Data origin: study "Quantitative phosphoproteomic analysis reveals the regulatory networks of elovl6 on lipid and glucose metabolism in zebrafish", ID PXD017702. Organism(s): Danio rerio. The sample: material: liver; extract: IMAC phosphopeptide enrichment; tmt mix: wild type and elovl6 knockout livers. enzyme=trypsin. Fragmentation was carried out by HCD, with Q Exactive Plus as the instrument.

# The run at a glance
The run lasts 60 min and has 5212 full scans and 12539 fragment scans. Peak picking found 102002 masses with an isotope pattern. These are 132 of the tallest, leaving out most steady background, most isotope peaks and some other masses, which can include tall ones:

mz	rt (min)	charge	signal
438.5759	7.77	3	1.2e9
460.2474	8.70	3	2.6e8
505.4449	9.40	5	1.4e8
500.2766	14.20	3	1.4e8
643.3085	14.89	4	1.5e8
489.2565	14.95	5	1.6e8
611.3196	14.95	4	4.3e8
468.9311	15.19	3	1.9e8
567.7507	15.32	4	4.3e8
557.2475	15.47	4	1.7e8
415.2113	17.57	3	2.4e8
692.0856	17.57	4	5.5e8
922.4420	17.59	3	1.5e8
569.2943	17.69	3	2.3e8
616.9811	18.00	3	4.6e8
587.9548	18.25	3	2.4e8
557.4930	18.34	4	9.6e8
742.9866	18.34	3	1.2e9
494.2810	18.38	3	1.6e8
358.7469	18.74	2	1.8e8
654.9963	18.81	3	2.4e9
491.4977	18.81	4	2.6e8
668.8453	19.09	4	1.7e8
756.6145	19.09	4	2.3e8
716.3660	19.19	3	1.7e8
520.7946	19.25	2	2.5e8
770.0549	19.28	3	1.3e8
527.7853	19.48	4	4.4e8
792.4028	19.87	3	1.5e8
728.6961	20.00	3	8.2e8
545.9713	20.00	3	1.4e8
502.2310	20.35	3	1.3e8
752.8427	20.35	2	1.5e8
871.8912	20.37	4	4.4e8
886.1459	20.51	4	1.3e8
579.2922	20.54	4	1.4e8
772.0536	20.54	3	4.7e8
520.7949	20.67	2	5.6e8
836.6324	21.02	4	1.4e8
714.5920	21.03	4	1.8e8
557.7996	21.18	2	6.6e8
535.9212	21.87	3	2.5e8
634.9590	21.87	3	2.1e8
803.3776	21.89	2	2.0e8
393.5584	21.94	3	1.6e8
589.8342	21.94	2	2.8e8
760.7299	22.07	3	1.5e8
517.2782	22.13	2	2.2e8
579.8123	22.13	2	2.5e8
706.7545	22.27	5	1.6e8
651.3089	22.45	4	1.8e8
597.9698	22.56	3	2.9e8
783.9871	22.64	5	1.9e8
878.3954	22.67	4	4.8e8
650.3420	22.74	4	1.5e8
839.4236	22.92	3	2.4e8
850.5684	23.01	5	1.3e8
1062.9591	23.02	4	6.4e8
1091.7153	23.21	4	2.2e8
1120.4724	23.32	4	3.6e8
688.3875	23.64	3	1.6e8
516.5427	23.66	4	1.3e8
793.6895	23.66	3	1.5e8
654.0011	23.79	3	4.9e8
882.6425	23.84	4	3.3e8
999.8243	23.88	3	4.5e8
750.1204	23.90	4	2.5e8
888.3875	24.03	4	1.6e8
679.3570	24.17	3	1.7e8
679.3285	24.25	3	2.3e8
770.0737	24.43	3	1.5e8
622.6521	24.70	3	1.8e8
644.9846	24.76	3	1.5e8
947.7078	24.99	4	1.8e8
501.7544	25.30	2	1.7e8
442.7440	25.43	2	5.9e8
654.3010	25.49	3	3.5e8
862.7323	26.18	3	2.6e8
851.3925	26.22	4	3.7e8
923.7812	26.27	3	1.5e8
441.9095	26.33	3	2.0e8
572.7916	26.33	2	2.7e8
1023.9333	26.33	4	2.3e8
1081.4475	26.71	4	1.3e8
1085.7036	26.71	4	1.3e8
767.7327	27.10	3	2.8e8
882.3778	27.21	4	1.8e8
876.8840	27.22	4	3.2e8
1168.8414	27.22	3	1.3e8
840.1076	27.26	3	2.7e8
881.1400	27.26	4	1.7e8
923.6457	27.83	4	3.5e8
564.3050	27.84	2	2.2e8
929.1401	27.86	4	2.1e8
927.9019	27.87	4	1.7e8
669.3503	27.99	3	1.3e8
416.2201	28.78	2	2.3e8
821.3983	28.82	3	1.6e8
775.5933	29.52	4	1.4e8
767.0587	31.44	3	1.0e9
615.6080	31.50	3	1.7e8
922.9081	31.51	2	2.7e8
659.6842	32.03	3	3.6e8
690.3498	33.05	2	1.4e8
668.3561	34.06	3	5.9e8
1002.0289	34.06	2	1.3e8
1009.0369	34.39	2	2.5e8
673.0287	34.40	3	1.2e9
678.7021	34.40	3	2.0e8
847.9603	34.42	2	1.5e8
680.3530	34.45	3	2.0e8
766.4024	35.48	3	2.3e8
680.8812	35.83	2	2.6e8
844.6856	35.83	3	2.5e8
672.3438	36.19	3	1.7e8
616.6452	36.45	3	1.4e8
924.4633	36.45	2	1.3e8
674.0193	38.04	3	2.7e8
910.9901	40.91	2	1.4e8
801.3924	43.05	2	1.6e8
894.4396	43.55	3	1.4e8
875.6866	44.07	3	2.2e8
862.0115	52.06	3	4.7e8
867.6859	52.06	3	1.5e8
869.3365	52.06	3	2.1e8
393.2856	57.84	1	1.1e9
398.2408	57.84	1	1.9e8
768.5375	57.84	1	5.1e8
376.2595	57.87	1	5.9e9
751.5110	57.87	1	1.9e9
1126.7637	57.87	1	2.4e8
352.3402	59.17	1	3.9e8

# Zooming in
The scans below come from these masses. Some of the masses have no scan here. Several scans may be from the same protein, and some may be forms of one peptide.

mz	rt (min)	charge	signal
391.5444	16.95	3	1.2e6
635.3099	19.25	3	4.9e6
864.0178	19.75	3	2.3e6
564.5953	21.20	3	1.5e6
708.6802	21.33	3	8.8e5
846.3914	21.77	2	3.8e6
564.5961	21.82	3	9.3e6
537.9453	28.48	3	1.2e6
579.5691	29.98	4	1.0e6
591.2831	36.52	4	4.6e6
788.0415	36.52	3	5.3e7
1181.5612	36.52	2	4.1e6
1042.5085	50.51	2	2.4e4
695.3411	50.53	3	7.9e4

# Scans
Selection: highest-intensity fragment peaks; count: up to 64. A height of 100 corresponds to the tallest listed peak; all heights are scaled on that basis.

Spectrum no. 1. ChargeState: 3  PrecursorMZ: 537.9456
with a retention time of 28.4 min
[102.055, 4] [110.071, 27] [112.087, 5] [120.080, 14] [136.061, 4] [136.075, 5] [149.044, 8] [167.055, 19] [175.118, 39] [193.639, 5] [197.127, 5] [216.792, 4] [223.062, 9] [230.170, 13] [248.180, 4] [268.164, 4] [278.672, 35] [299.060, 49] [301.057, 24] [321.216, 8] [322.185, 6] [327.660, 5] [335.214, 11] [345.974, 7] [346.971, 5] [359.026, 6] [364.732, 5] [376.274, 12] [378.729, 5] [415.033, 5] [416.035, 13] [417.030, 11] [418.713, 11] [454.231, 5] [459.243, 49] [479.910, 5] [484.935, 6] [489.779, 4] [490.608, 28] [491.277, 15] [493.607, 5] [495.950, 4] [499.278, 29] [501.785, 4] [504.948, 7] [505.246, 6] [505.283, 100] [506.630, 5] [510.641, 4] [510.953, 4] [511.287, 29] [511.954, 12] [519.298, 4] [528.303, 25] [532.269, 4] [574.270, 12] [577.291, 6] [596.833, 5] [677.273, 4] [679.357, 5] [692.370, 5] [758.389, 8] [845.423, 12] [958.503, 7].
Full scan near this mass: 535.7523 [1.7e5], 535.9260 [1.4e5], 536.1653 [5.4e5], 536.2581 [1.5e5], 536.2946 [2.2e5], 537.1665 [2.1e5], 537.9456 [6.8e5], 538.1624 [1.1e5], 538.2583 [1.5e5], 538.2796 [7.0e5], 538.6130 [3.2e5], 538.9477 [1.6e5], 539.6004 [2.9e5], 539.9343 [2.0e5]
Marked peaks: {"imm. H": 110.071, "imm. R-NH3": 112.087, "imm. F": 120.080, "y1": 175.118, "b1(2+)": 193.639, "cleaved tag": 230.170, "b3-H3PO4(2+)": 278.672, "y2": 322.185, "b3(2+)": 327.660, "b4-H3PO4(2+)": 335.214, "b5-H3PO4(2+)": 378.729, "b5-H2O(2+)": 418.713, "b6-H2O(2+)": 454.231, "y3": 459.243, "precursor-H3PO4(3+)": 505.283, "b8-H3PO4(2+)": 528.303, "precursor-NH3(3+)": 532.269, "y4": 574.270, "b8(2+)": 577.291, "b9-H3PO4(2+)": 596.833, "y6": 758.389, "y7": 845.423, "y8": 958.503}
Sequence: (tmt)-RTS(ph)LSAIDHFR - fairly high; (tmt)-RT(ph)SLSAIDHFR - very low
Protein: GRB2-associated-binding protein 3 isoform X1 (gab3, A0A8M1PUK4)

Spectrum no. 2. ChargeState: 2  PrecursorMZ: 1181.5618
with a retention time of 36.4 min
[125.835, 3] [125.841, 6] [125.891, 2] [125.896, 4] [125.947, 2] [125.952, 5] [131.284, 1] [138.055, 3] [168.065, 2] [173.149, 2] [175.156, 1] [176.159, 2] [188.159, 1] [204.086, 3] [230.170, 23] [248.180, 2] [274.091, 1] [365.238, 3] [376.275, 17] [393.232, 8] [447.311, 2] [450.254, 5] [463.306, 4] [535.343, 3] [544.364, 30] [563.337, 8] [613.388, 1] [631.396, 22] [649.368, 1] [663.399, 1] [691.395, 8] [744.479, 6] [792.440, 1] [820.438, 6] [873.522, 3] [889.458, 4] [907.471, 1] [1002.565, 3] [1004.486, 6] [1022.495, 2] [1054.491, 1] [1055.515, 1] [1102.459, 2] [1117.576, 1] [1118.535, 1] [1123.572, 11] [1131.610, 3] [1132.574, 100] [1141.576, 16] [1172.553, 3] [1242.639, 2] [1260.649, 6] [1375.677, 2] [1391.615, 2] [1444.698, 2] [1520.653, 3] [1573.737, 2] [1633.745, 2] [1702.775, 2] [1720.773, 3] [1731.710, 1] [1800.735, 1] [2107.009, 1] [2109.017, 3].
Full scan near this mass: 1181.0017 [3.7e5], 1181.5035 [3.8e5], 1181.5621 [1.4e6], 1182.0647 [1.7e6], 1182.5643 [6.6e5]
Marked peaks: {"cleaved tag": 230.170, "a1": 365.238, "y1": 376.275, "b1": 393.232, "y2": 447.311, "b2": 450.254, "a3": 535.343, "y3": 544.364, "b3": 563.337, "y4-H2O": 613.388, "y4": 631.396, "a4": 663.399, "b4": 691.395, "y5": 744.479, "a5": 792.440, "b5": 820.438, "y6": 873.522, "b6-H3PO4": 889.458, "y7": 1002.565, "b7-H3PO4": 1004.486, "b7": 1102.459, "y8": 1131.610, "precursor-H3PO4(2+)": 1132.574, "precursor-H2O(2+)": 1172.553, "y9-H2O": 1242.639, "y9": 1260.649, "y10": 1375.677, "b10-H3PO4": 1391.615, "y11-H3PO4": 1444.698, "b11-H3PO4": 1520.653, "y12-H3PO4": 1573.737, "b12-H3PO4": 1633.745, "b13-H3PO4": 1720.773, "b12": 1731.710, "b13-H2O": 1800.735}
Sequence: (tmt)-YGLQES(ph)DEEEEISPAK(tmt) - high
Protein: Nuclear pore complex protein Nup98-Nup96 (nup98, E7F981)

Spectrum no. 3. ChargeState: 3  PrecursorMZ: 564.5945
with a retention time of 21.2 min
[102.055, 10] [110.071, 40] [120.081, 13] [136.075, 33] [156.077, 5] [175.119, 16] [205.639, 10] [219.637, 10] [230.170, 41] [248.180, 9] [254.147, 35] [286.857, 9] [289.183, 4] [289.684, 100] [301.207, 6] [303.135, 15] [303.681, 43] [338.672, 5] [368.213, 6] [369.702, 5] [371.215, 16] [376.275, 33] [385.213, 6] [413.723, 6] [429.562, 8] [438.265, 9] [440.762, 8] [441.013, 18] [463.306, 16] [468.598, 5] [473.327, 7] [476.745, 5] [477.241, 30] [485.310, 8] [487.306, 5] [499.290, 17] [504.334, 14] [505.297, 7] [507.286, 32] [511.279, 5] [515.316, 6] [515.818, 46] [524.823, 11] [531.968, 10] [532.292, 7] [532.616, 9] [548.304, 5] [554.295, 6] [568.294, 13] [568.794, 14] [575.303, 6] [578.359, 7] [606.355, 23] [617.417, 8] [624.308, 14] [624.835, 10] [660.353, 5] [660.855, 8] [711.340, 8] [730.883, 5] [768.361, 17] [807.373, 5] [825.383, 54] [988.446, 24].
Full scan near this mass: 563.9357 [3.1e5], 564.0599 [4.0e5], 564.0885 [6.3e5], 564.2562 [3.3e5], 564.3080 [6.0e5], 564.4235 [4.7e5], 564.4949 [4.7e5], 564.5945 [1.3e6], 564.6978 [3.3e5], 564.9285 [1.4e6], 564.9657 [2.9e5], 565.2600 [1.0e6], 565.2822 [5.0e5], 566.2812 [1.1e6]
Marked peaks: {"imm. H": 110.071, "imm. F": 120.081, "imm. Y": 136.075, "y1": 175.119, "b2(2+)": 219.637, "cleaved tag": 230.170, "b3-H3PO4(2+)": 254.147, "b1": 301.207, "b3(2+)": 303.135, "b4-H3PO4(2+)": 303.681, "b5-H3PO4(2+)": 385.213, "b6-H3PO4(2+)": 413.723, "b2": 438.265, "y5": 477.241, "b3-H3PO4": 507.286, "b4-H3PO4": 606.355, "y6": 624.308, "y7": 711.340, "y8": 768.361, "y9-H2O": 807.373, "y9": 825.383, "y10": 988.446}
Sequence: (tmt)-AHS(ph)VYGGSFGGSTR - high
Protein: Keratin 94 (krt94, Q05AL9) (or a close relative)

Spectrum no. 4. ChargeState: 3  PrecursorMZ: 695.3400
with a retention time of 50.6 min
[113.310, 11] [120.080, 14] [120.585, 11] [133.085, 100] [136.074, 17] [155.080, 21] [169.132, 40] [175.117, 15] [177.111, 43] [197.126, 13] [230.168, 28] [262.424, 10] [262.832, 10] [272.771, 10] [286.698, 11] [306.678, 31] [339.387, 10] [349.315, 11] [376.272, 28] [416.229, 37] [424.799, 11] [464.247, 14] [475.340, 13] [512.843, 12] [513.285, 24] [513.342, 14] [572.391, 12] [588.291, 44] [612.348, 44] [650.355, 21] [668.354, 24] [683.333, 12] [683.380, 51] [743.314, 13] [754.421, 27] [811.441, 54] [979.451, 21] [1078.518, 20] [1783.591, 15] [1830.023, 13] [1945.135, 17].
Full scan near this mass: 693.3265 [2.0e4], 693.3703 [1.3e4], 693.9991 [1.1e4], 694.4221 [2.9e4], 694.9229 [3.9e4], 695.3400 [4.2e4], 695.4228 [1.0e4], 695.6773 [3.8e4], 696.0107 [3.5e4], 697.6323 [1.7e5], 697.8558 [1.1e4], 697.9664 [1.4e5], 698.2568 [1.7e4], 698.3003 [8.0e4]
Marked peaks: {"imm. F": 120.080, "y1": 175.117, "cleaved tag": 230.168, "b2": 416.229, "b3": 513.285, "y10-H3PO4(2+)": 588.291, "b4": 612.348, "y5": 650.355, "b5": 683.380, "b6": 754.421, "b7": 811.441, "y8-H3PO4": 979.451, "y9-H3PO4": 1078.518}
Sequence: (tmt)-ADPVAAGPVS(ph)EMFNTIR - fairly high
Protein: Hydroxysteroid dehydrogenase-like protein 2 (hsdl2, Q6P5L8)

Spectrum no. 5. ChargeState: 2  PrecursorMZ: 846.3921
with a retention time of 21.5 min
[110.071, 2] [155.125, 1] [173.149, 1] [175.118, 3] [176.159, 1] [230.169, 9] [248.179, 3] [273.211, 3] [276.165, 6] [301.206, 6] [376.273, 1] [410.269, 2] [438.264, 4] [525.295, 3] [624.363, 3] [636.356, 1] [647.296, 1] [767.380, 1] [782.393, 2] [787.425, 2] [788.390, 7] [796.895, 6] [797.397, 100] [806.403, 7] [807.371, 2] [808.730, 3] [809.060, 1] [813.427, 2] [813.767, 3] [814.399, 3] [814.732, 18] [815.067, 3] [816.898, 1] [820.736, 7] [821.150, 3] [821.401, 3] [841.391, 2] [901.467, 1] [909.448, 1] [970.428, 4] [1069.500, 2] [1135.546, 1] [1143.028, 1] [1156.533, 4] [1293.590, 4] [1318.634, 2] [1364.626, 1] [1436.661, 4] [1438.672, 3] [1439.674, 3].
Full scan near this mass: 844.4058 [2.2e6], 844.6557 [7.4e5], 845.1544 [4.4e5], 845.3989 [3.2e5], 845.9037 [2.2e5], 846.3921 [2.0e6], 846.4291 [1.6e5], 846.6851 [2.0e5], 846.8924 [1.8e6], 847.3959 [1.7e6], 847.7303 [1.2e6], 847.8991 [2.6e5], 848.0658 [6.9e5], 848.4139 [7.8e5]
Same neutral mass as scan 3, in a different charge state and at about the same time. A modification may sit on another residue here, which would move the fragments between the two sites. The peaks in common include scan 3's b1, b2 and y1.
Marked peaks: {"imm. H": 110.071, "y1": 175.118, "cleaved tag": 230.169, "a1": 273.211, "y2": 276.165, "b1": 301.206, "a2": 410.269, "b2": 438.264, "b3": 525.295, "b4": 624.363, "y13-H3PO4(2+)": 647.296, "b5": 787.425, "precursor-H3PO4(2+)": 797.397, "y9-H3PO4": 807.371, "b7": 901.467, "y10-H3PO4": 970.428, "y11-H3PO4": 1069.500, "y12-H3PO4": 1156.533, "y13-H3PO4": 1293.590, "b12-H3PO4": 1318.634}
Sequence: (tmt)-AHSVYGGSFGGS(ph)TR - low; (tmt)-AHSVYGGS(ph)FGGSTR - low
Protein: Keratin 94 (krt94, Q05AL9) (or a close relative)

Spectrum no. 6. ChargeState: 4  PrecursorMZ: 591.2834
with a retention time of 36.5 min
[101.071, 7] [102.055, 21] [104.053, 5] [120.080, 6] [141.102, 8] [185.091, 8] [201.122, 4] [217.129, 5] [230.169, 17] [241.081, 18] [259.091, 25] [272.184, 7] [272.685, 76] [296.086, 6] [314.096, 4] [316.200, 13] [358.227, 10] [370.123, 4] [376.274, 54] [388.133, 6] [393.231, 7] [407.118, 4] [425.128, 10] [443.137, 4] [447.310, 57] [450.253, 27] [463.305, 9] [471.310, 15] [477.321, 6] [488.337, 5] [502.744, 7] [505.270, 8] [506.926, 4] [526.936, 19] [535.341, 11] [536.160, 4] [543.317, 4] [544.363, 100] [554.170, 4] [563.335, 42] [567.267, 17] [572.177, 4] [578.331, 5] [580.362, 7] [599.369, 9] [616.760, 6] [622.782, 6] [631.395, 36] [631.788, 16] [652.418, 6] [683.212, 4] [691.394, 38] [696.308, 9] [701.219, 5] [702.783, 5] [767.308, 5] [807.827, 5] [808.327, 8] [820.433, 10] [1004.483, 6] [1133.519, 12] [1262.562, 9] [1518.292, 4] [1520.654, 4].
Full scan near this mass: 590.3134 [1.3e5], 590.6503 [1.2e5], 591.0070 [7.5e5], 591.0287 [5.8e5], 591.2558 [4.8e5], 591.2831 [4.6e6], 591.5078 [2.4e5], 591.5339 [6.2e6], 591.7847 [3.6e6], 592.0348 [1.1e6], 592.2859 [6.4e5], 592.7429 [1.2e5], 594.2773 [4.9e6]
Same neutral mass as scan 2, at another charge and at about the same time. The peaks in common include that scan's b2, b3, b4, b5, y1, y2, y3 and y4.
Marked peaks: {"imm. Q": 101.071, "imm. E": 102.055, "int SP": 185.091, "int IS": 201.122, "cleaved tag": 230.169, "int EE-H2O": 241.081, "int EE": 259.091, "y3(2+)": 272.685, "y4(2+)": 316.200, "int EEE-H2O": 370.123, "y1": 376.274, "int EEE": 388.133, "b1": 393.231, "y2": 447.310, "b2": 450.253, "a3": 535.341, "y3": 544.363, "b3": 563.335, "y4": 631.395, "b4": 691.394, "b5": 820.433, "b7-H3PO4": 1004.483, "b8-H3PO4": 1133.519, "b9-H3PO4": 1262.562, "b11-H3PO4": 1520.654}
Sequence: (tmt)-YGLQES(ph)DEEEEISPAK(tmt) - high
Protein: Nuclear pore complex protein Nup98-Nup96 (nup98, E7F981)

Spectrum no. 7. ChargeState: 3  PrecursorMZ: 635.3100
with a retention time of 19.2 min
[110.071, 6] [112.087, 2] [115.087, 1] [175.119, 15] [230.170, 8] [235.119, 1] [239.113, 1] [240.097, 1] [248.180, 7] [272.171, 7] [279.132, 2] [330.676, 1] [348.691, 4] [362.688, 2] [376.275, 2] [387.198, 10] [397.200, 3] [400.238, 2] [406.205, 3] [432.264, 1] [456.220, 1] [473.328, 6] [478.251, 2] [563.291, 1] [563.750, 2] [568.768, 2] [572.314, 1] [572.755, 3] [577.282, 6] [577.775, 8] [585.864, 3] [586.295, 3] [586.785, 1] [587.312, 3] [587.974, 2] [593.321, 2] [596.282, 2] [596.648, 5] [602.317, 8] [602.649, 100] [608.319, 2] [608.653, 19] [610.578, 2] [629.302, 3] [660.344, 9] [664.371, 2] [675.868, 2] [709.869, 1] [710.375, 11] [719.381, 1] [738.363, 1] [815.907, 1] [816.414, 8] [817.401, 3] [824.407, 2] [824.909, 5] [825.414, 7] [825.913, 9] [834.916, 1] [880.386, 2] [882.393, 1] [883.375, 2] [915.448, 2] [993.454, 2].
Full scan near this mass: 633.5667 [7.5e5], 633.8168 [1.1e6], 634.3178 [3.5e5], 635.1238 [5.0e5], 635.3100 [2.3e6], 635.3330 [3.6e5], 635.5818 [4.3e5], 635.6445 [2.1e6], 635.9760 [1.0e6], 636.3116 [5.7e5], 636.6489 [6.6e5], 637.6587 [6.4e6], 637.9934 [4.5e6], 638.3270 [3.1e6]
Marked peaks: {"imm. R-NH3": 112.087, "y1": 175.119, "cleaved tag": 230.170, "y3": 387.198, "b2": 432.264, "y4-H3PO4": 456.220, "precursor-H3PO4(3+)": 602.649, "precursor-H2O(3+)": 629.302, "b7(2+)": 675.868, "b8-H3PO4(2+)": 710.375, "y10-H3PO4(2+)": 738.363, "b10-H3PO4(2+)": 816.414, "b5": 880.386, "b6": 993.454}
Sequence: (tmt)-TTC(cam)C(cam)QIK(tmt)S(ph)PDR - high
Protein: Nuclear pore complex protein Nup98-Nup96 (nup98, E7F981)

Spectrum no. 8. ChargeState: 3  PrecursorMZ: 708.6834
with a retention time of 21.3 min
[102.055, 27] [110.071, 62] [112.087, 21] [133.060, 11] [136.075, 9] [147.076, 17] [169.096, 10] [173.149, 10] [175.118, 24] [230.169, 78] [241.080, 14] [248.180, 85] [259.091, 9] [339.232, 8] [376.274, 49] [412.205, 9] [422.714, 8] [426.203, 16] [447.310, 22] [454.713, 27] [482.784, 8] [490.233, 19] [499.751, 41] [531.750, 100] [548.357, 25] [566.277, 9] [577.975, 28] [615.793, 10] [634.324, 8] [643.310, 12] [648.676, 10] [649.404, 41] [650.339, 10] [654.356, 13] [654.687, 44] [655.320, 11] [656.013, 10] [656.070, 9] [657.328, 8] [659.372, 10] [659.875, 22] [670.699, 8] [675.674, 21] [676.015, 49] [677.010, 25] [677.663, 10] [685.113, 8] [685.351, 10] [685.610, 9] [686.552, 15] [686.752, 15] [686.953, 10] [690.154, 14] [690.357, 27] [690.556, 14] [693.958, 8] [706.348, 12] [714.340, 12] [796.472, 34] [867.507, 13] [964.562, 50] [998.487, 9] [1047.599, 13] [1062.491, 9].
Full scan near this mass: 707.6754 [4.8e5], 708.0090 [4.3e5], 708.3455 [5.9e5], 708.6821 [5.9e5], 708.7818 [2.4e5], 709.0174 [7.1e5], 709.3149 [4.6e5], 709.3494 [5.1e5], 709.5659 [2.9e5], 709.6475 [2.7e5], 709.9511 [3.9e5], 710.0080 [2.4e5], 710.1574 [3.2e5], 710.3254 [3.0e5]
Marked peaks: {"imm. E": 102.055, "imm. H": 110.071, "int PA": 169.096, "cleaved tag": 230.169, "a1": 339.232, "y1": 376.274, "b5(2+)": 426.203, "y2": 447.310, "b6(2+)": 454.713, "y7(2+)": 482.784, "b7(2+)": 490.233, "b8-H3PO4(2+)": 531.750, "y3": 548.357, "b10-H3PO4(2+)": 615.793, "y4": 649.404, "b4-CH4SO": 650.339, "precursor-H3PO4(3+)": 676.015, "b4": 714.340, "y5": 796.472, "y6": 867.507, "y7": 964.562, "y8-H3PO4": 1047.599, "b8-H3PO4": 1062.491}
Sequence: (tmt)-HM(ox)EAHGAT(ph)PAFTTAK(tmt) - high
Protein: Hydroxysteroid dehydrogenase-like protein 2 (hsdl2, Q6P5L8)

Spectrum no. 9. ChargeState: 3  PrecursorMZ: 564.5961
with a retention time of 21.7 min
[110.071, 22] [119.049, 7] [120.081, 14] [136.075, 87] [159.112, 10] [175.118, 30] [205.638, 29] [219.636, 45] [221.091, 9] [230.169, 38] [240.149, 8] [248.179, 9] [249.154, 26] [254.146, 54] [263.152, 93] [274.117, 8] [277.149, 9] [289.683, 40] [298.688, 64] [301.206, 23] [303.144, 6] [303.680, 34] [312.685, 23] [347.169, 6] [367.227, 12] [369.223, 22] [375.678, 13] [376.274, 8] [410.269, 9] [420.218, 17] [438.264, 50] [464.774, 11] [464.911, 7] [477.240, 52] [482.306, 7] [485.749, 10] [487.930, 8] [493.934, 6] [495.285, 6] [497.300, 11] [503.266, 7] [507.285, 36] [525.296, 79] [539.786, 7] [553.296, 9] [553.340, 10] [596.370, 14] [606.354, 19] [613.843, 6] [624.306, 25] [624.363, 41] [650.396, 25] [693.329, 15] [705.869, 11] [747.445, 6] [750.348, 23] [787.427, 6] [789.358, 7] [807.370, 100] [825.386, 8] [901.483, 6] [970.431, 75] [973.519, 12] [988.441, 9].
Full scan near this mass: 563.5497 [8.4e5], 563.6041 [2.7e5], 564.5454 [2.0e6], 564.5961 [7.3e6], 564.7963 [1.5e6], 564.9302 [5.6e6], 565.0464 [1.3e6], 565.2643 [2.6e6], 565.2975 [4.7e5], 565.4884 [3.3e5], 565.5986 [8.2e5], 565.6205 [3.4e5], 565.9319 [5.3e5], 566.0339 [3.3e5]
The same precursor as scan 3. A modification may sit on another residue here, which would move the fragments between the two sites. Recurring here: scan 3's b1, b2, b2(2+), y1, y5 and y6.
Marked peaks: {"imm. H": 110.071, "imm. F": 120.081, "imm. Y": 136.075, "y1": 175.118, "b2(2+)": 219.636, "int YG": 221.091, "cleaved tag": 230.169, "b3-H2O(2+)": 254.146, "b3(2+)": 263.152, "b1": 301.206, "b4-H2O(2+)": 303.680, "b4(2+)": 312.685, "y7-H3PO4(2+)": 347.169, "y8-H3PO4(2+)": 375.678, "a2": 410.269, "y4": 420.218, "b2": 438.264, "y5": 477.240, "b8-H3PO4(2+)": 485.749, "a3": 497.300, "b3-H2O": 507.285, "b3": 525.296, "a4": 596.370, "b4-H2O": 606.354, "y6": 624.306, "b4": 624.363, "y7-H3PO4": 693.329, "y8-H3PO4": 750.348, "b5": 787.427, "y9-H3PO4": 807.370, "y10-H3PO4": 970.431}
Sequence: (tmt)-AHSVYGGS(ph)FGGSTR - high
Protein: Keratin 94 (krt94, Q05AL9) (or a close relative)

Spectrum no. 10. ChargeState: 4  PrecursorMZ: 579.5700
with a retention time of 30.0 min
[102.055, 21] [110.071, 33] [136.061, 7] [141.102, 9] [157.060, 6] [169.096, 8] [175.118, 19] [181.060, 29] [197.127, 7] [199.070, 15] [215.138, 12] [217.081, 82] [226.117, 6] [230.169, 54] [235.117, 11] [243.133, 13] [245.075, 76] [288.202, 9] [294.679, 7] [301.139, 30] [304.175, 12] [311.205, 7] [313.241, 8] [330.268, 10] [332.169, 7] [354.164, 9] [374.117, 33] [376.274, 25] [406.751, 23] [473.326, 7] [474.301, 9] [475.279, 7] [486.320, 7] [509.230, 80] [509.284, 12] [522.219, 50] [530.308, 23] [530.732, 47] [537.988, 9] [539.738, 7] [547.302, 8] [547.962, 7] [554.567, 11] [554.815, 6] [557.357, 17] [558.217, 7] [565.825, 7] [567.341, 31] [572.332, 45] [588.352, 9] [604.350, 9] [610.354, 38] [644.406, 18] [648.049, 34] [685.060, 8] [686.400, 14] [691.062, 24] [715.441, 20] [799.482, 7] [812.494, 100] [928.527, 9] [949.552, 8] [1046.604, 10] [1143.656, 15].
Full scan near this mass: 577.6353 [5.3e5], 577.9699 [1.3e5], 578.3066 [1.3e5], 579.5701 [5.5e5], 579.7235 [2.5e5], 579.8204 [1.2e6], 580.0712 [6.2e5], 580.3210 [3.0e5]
Marked peaks: {"imm. E": 102.055, "imm. H": 110.071, "int PA-CO": 141.102, "int PA": 169.096, "y1": 175.118, "int EL-CO": 215.138, "a2": 217.081, "int PAG": 226.117, "cleaved tag": 230.169, "int PH": 235.117, "int EL": 243.133, "b2": 245.075, "int PPH": 332.169, "b3": 374.117, "y8(2+)": 406.751, "y4": 474.301, "y9(2+)": 475.279, "int QK(tmt)": 486.320, "int AQK(tmt)": 557.357, "y14(3+)": 567.341, "y11(2+)": 572.332, "y15(3+)": 610.354, "y6": 644.406, "y16(3+)": 648.049, "int EAQK(tmt)": 686.400, "y17(3+)": 691.062, "y7": 715.441, "y8": 812.494, "y9": 949.552, "y10": 1046.604, "y11": 1143.656}
Sequence: DEELEAQK(tmt)PPHPAGIVLSR - high
Protein: Nuclear pore complex protein Nup98-Nup96 (nup98, E7F981)

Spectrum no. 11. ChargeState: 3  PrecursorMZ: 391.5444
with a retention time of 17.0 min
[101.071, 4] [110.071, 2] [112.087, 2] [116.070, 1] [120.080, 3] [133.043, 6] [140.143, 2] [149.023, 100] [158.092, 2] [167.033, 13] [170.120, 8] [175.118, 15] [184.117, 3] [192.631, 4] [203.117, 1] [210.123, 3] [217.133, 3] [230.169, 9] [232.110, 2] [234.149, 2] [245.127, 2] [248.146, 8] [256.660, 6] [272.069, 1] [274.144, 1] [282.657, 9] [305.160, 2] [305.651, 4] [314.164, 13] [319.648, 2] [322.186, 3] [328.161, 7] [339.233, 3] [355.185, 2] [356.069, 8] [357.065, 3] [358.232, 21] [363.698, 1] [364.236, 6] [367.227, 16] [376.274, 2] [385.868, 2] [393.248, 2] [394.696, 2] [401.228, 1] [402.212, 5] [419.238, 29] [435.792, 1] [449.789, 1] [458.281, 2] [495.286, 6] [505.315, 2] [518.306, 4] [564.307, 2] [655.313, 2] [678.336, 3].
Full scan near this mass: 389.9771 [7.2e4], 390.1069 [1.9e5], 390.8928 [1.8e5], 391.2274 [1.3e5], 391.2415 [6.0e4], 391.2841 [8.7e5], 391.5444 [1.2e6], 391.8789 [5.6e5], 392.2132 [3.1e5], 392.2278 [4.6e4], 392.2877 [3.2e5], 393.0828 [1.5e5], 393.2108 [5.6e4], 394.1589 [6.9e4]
Marked peaks: {"imm. Q": 101.071, "imm. H": 110.071, "imm. R-NH3": 112.087, "imm. F": 120.080, "imm. C(cam)": 133.043, "y1-NH3": 158.092, "y1": 175.118, "b1(2+)": 184.117, "y3(2+)": 210.123, "cleaved tag": 230.169, "b2(2+)": 248.146, "y2-NH3": 305.160, "b3-NH3(2+)": 319.648, "y2": 322.186, "b3(2+)": 328.161, "a1": 339.233, "b1": 367.227, "precursor-NH3(3+)": 385.868, "y3-H2O": 401.228, "y3-NH3": 402.212, "y3": 419.238, "b2": 495.286, "y4": 518.306, "b3": 655.313, "y5": 678.336}
Sequence: (tmt)-HQC(cam)VPFR - high
Protein: Large ribosomal subunit protein uL22 (rpl17, Q7T1K0)

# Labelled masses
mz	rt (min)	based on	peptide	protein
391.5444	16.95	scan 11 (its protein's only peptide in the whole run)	(tmt)-HQC(cam)VPFR	rpl17 (rests on one peptide)
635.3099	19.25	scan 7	(tmt)-TTC(cam)C(cam)QIK(tmt)S(ph)PDR	nup98
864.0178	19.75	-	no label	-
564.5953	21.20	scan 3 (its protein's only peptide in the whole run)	(tmt)-AHS(ph)VYGGSFGGSTR	krt94 (or a close relative) (rests on one peptide)
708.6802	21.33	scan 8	(tmt)-HM(ox)EAHGAT(ph)PAFTTAK(tmt)	hsdl2
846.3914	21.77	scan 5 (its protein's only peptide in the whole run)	(tmt)-AHSVYGGSFGGS(ph)TR (site uncertain)	krt94 (or a close relative) (rests on one peptide)
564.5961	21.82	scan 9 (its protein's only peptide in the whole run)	(tmt)-AHSVYGGS(ph)FGGSTR	krt94 (or a close relative) (rests on one peptide)
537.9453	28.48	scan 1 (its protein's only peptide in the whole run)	(tmt)-RTS(ph)LSAIDHFR (site uncertain)	gab3 (rests on one peptide)
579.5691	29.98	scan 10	DEELEAQK(tmt)PPHPAGIVLSR	nup98
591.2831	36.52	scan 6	(tmt)-YGLQES(ph)DEEEEISPAK(tmt)	nup98
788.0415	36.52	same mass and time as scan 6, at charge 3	(tmt)-YGLQES(ph)DEEEEISPAK(tmt)	nup98
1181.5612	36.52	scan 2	(tmt)-YGLQES(ph)DEEEEISPAK(tmt)	nup98
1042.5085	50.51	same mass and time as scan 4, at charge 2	(tmt)-ADPVAAGPVS(ph)EMFNTIR	hsdl2
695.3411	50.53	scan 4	(tmt)-ADPVAAGPVS(ph)EMFNTIR	hsdl2

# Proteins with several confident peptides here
- Scans 2, 6, 7 and 10: 3 peptides of Nuclear pore complex protein Nup98-Nup96 (nup98, E7F981). These scans cover residues 721-739, 833-843 and 884-899 of its 1814 residues.
- Scans 4 and 8: 2 peptides of Hydroxysteroid dehydrogenase-like protein 2 (hsdl2, Q6P5L8). These scans cover residues 284-315 of its 415 residues.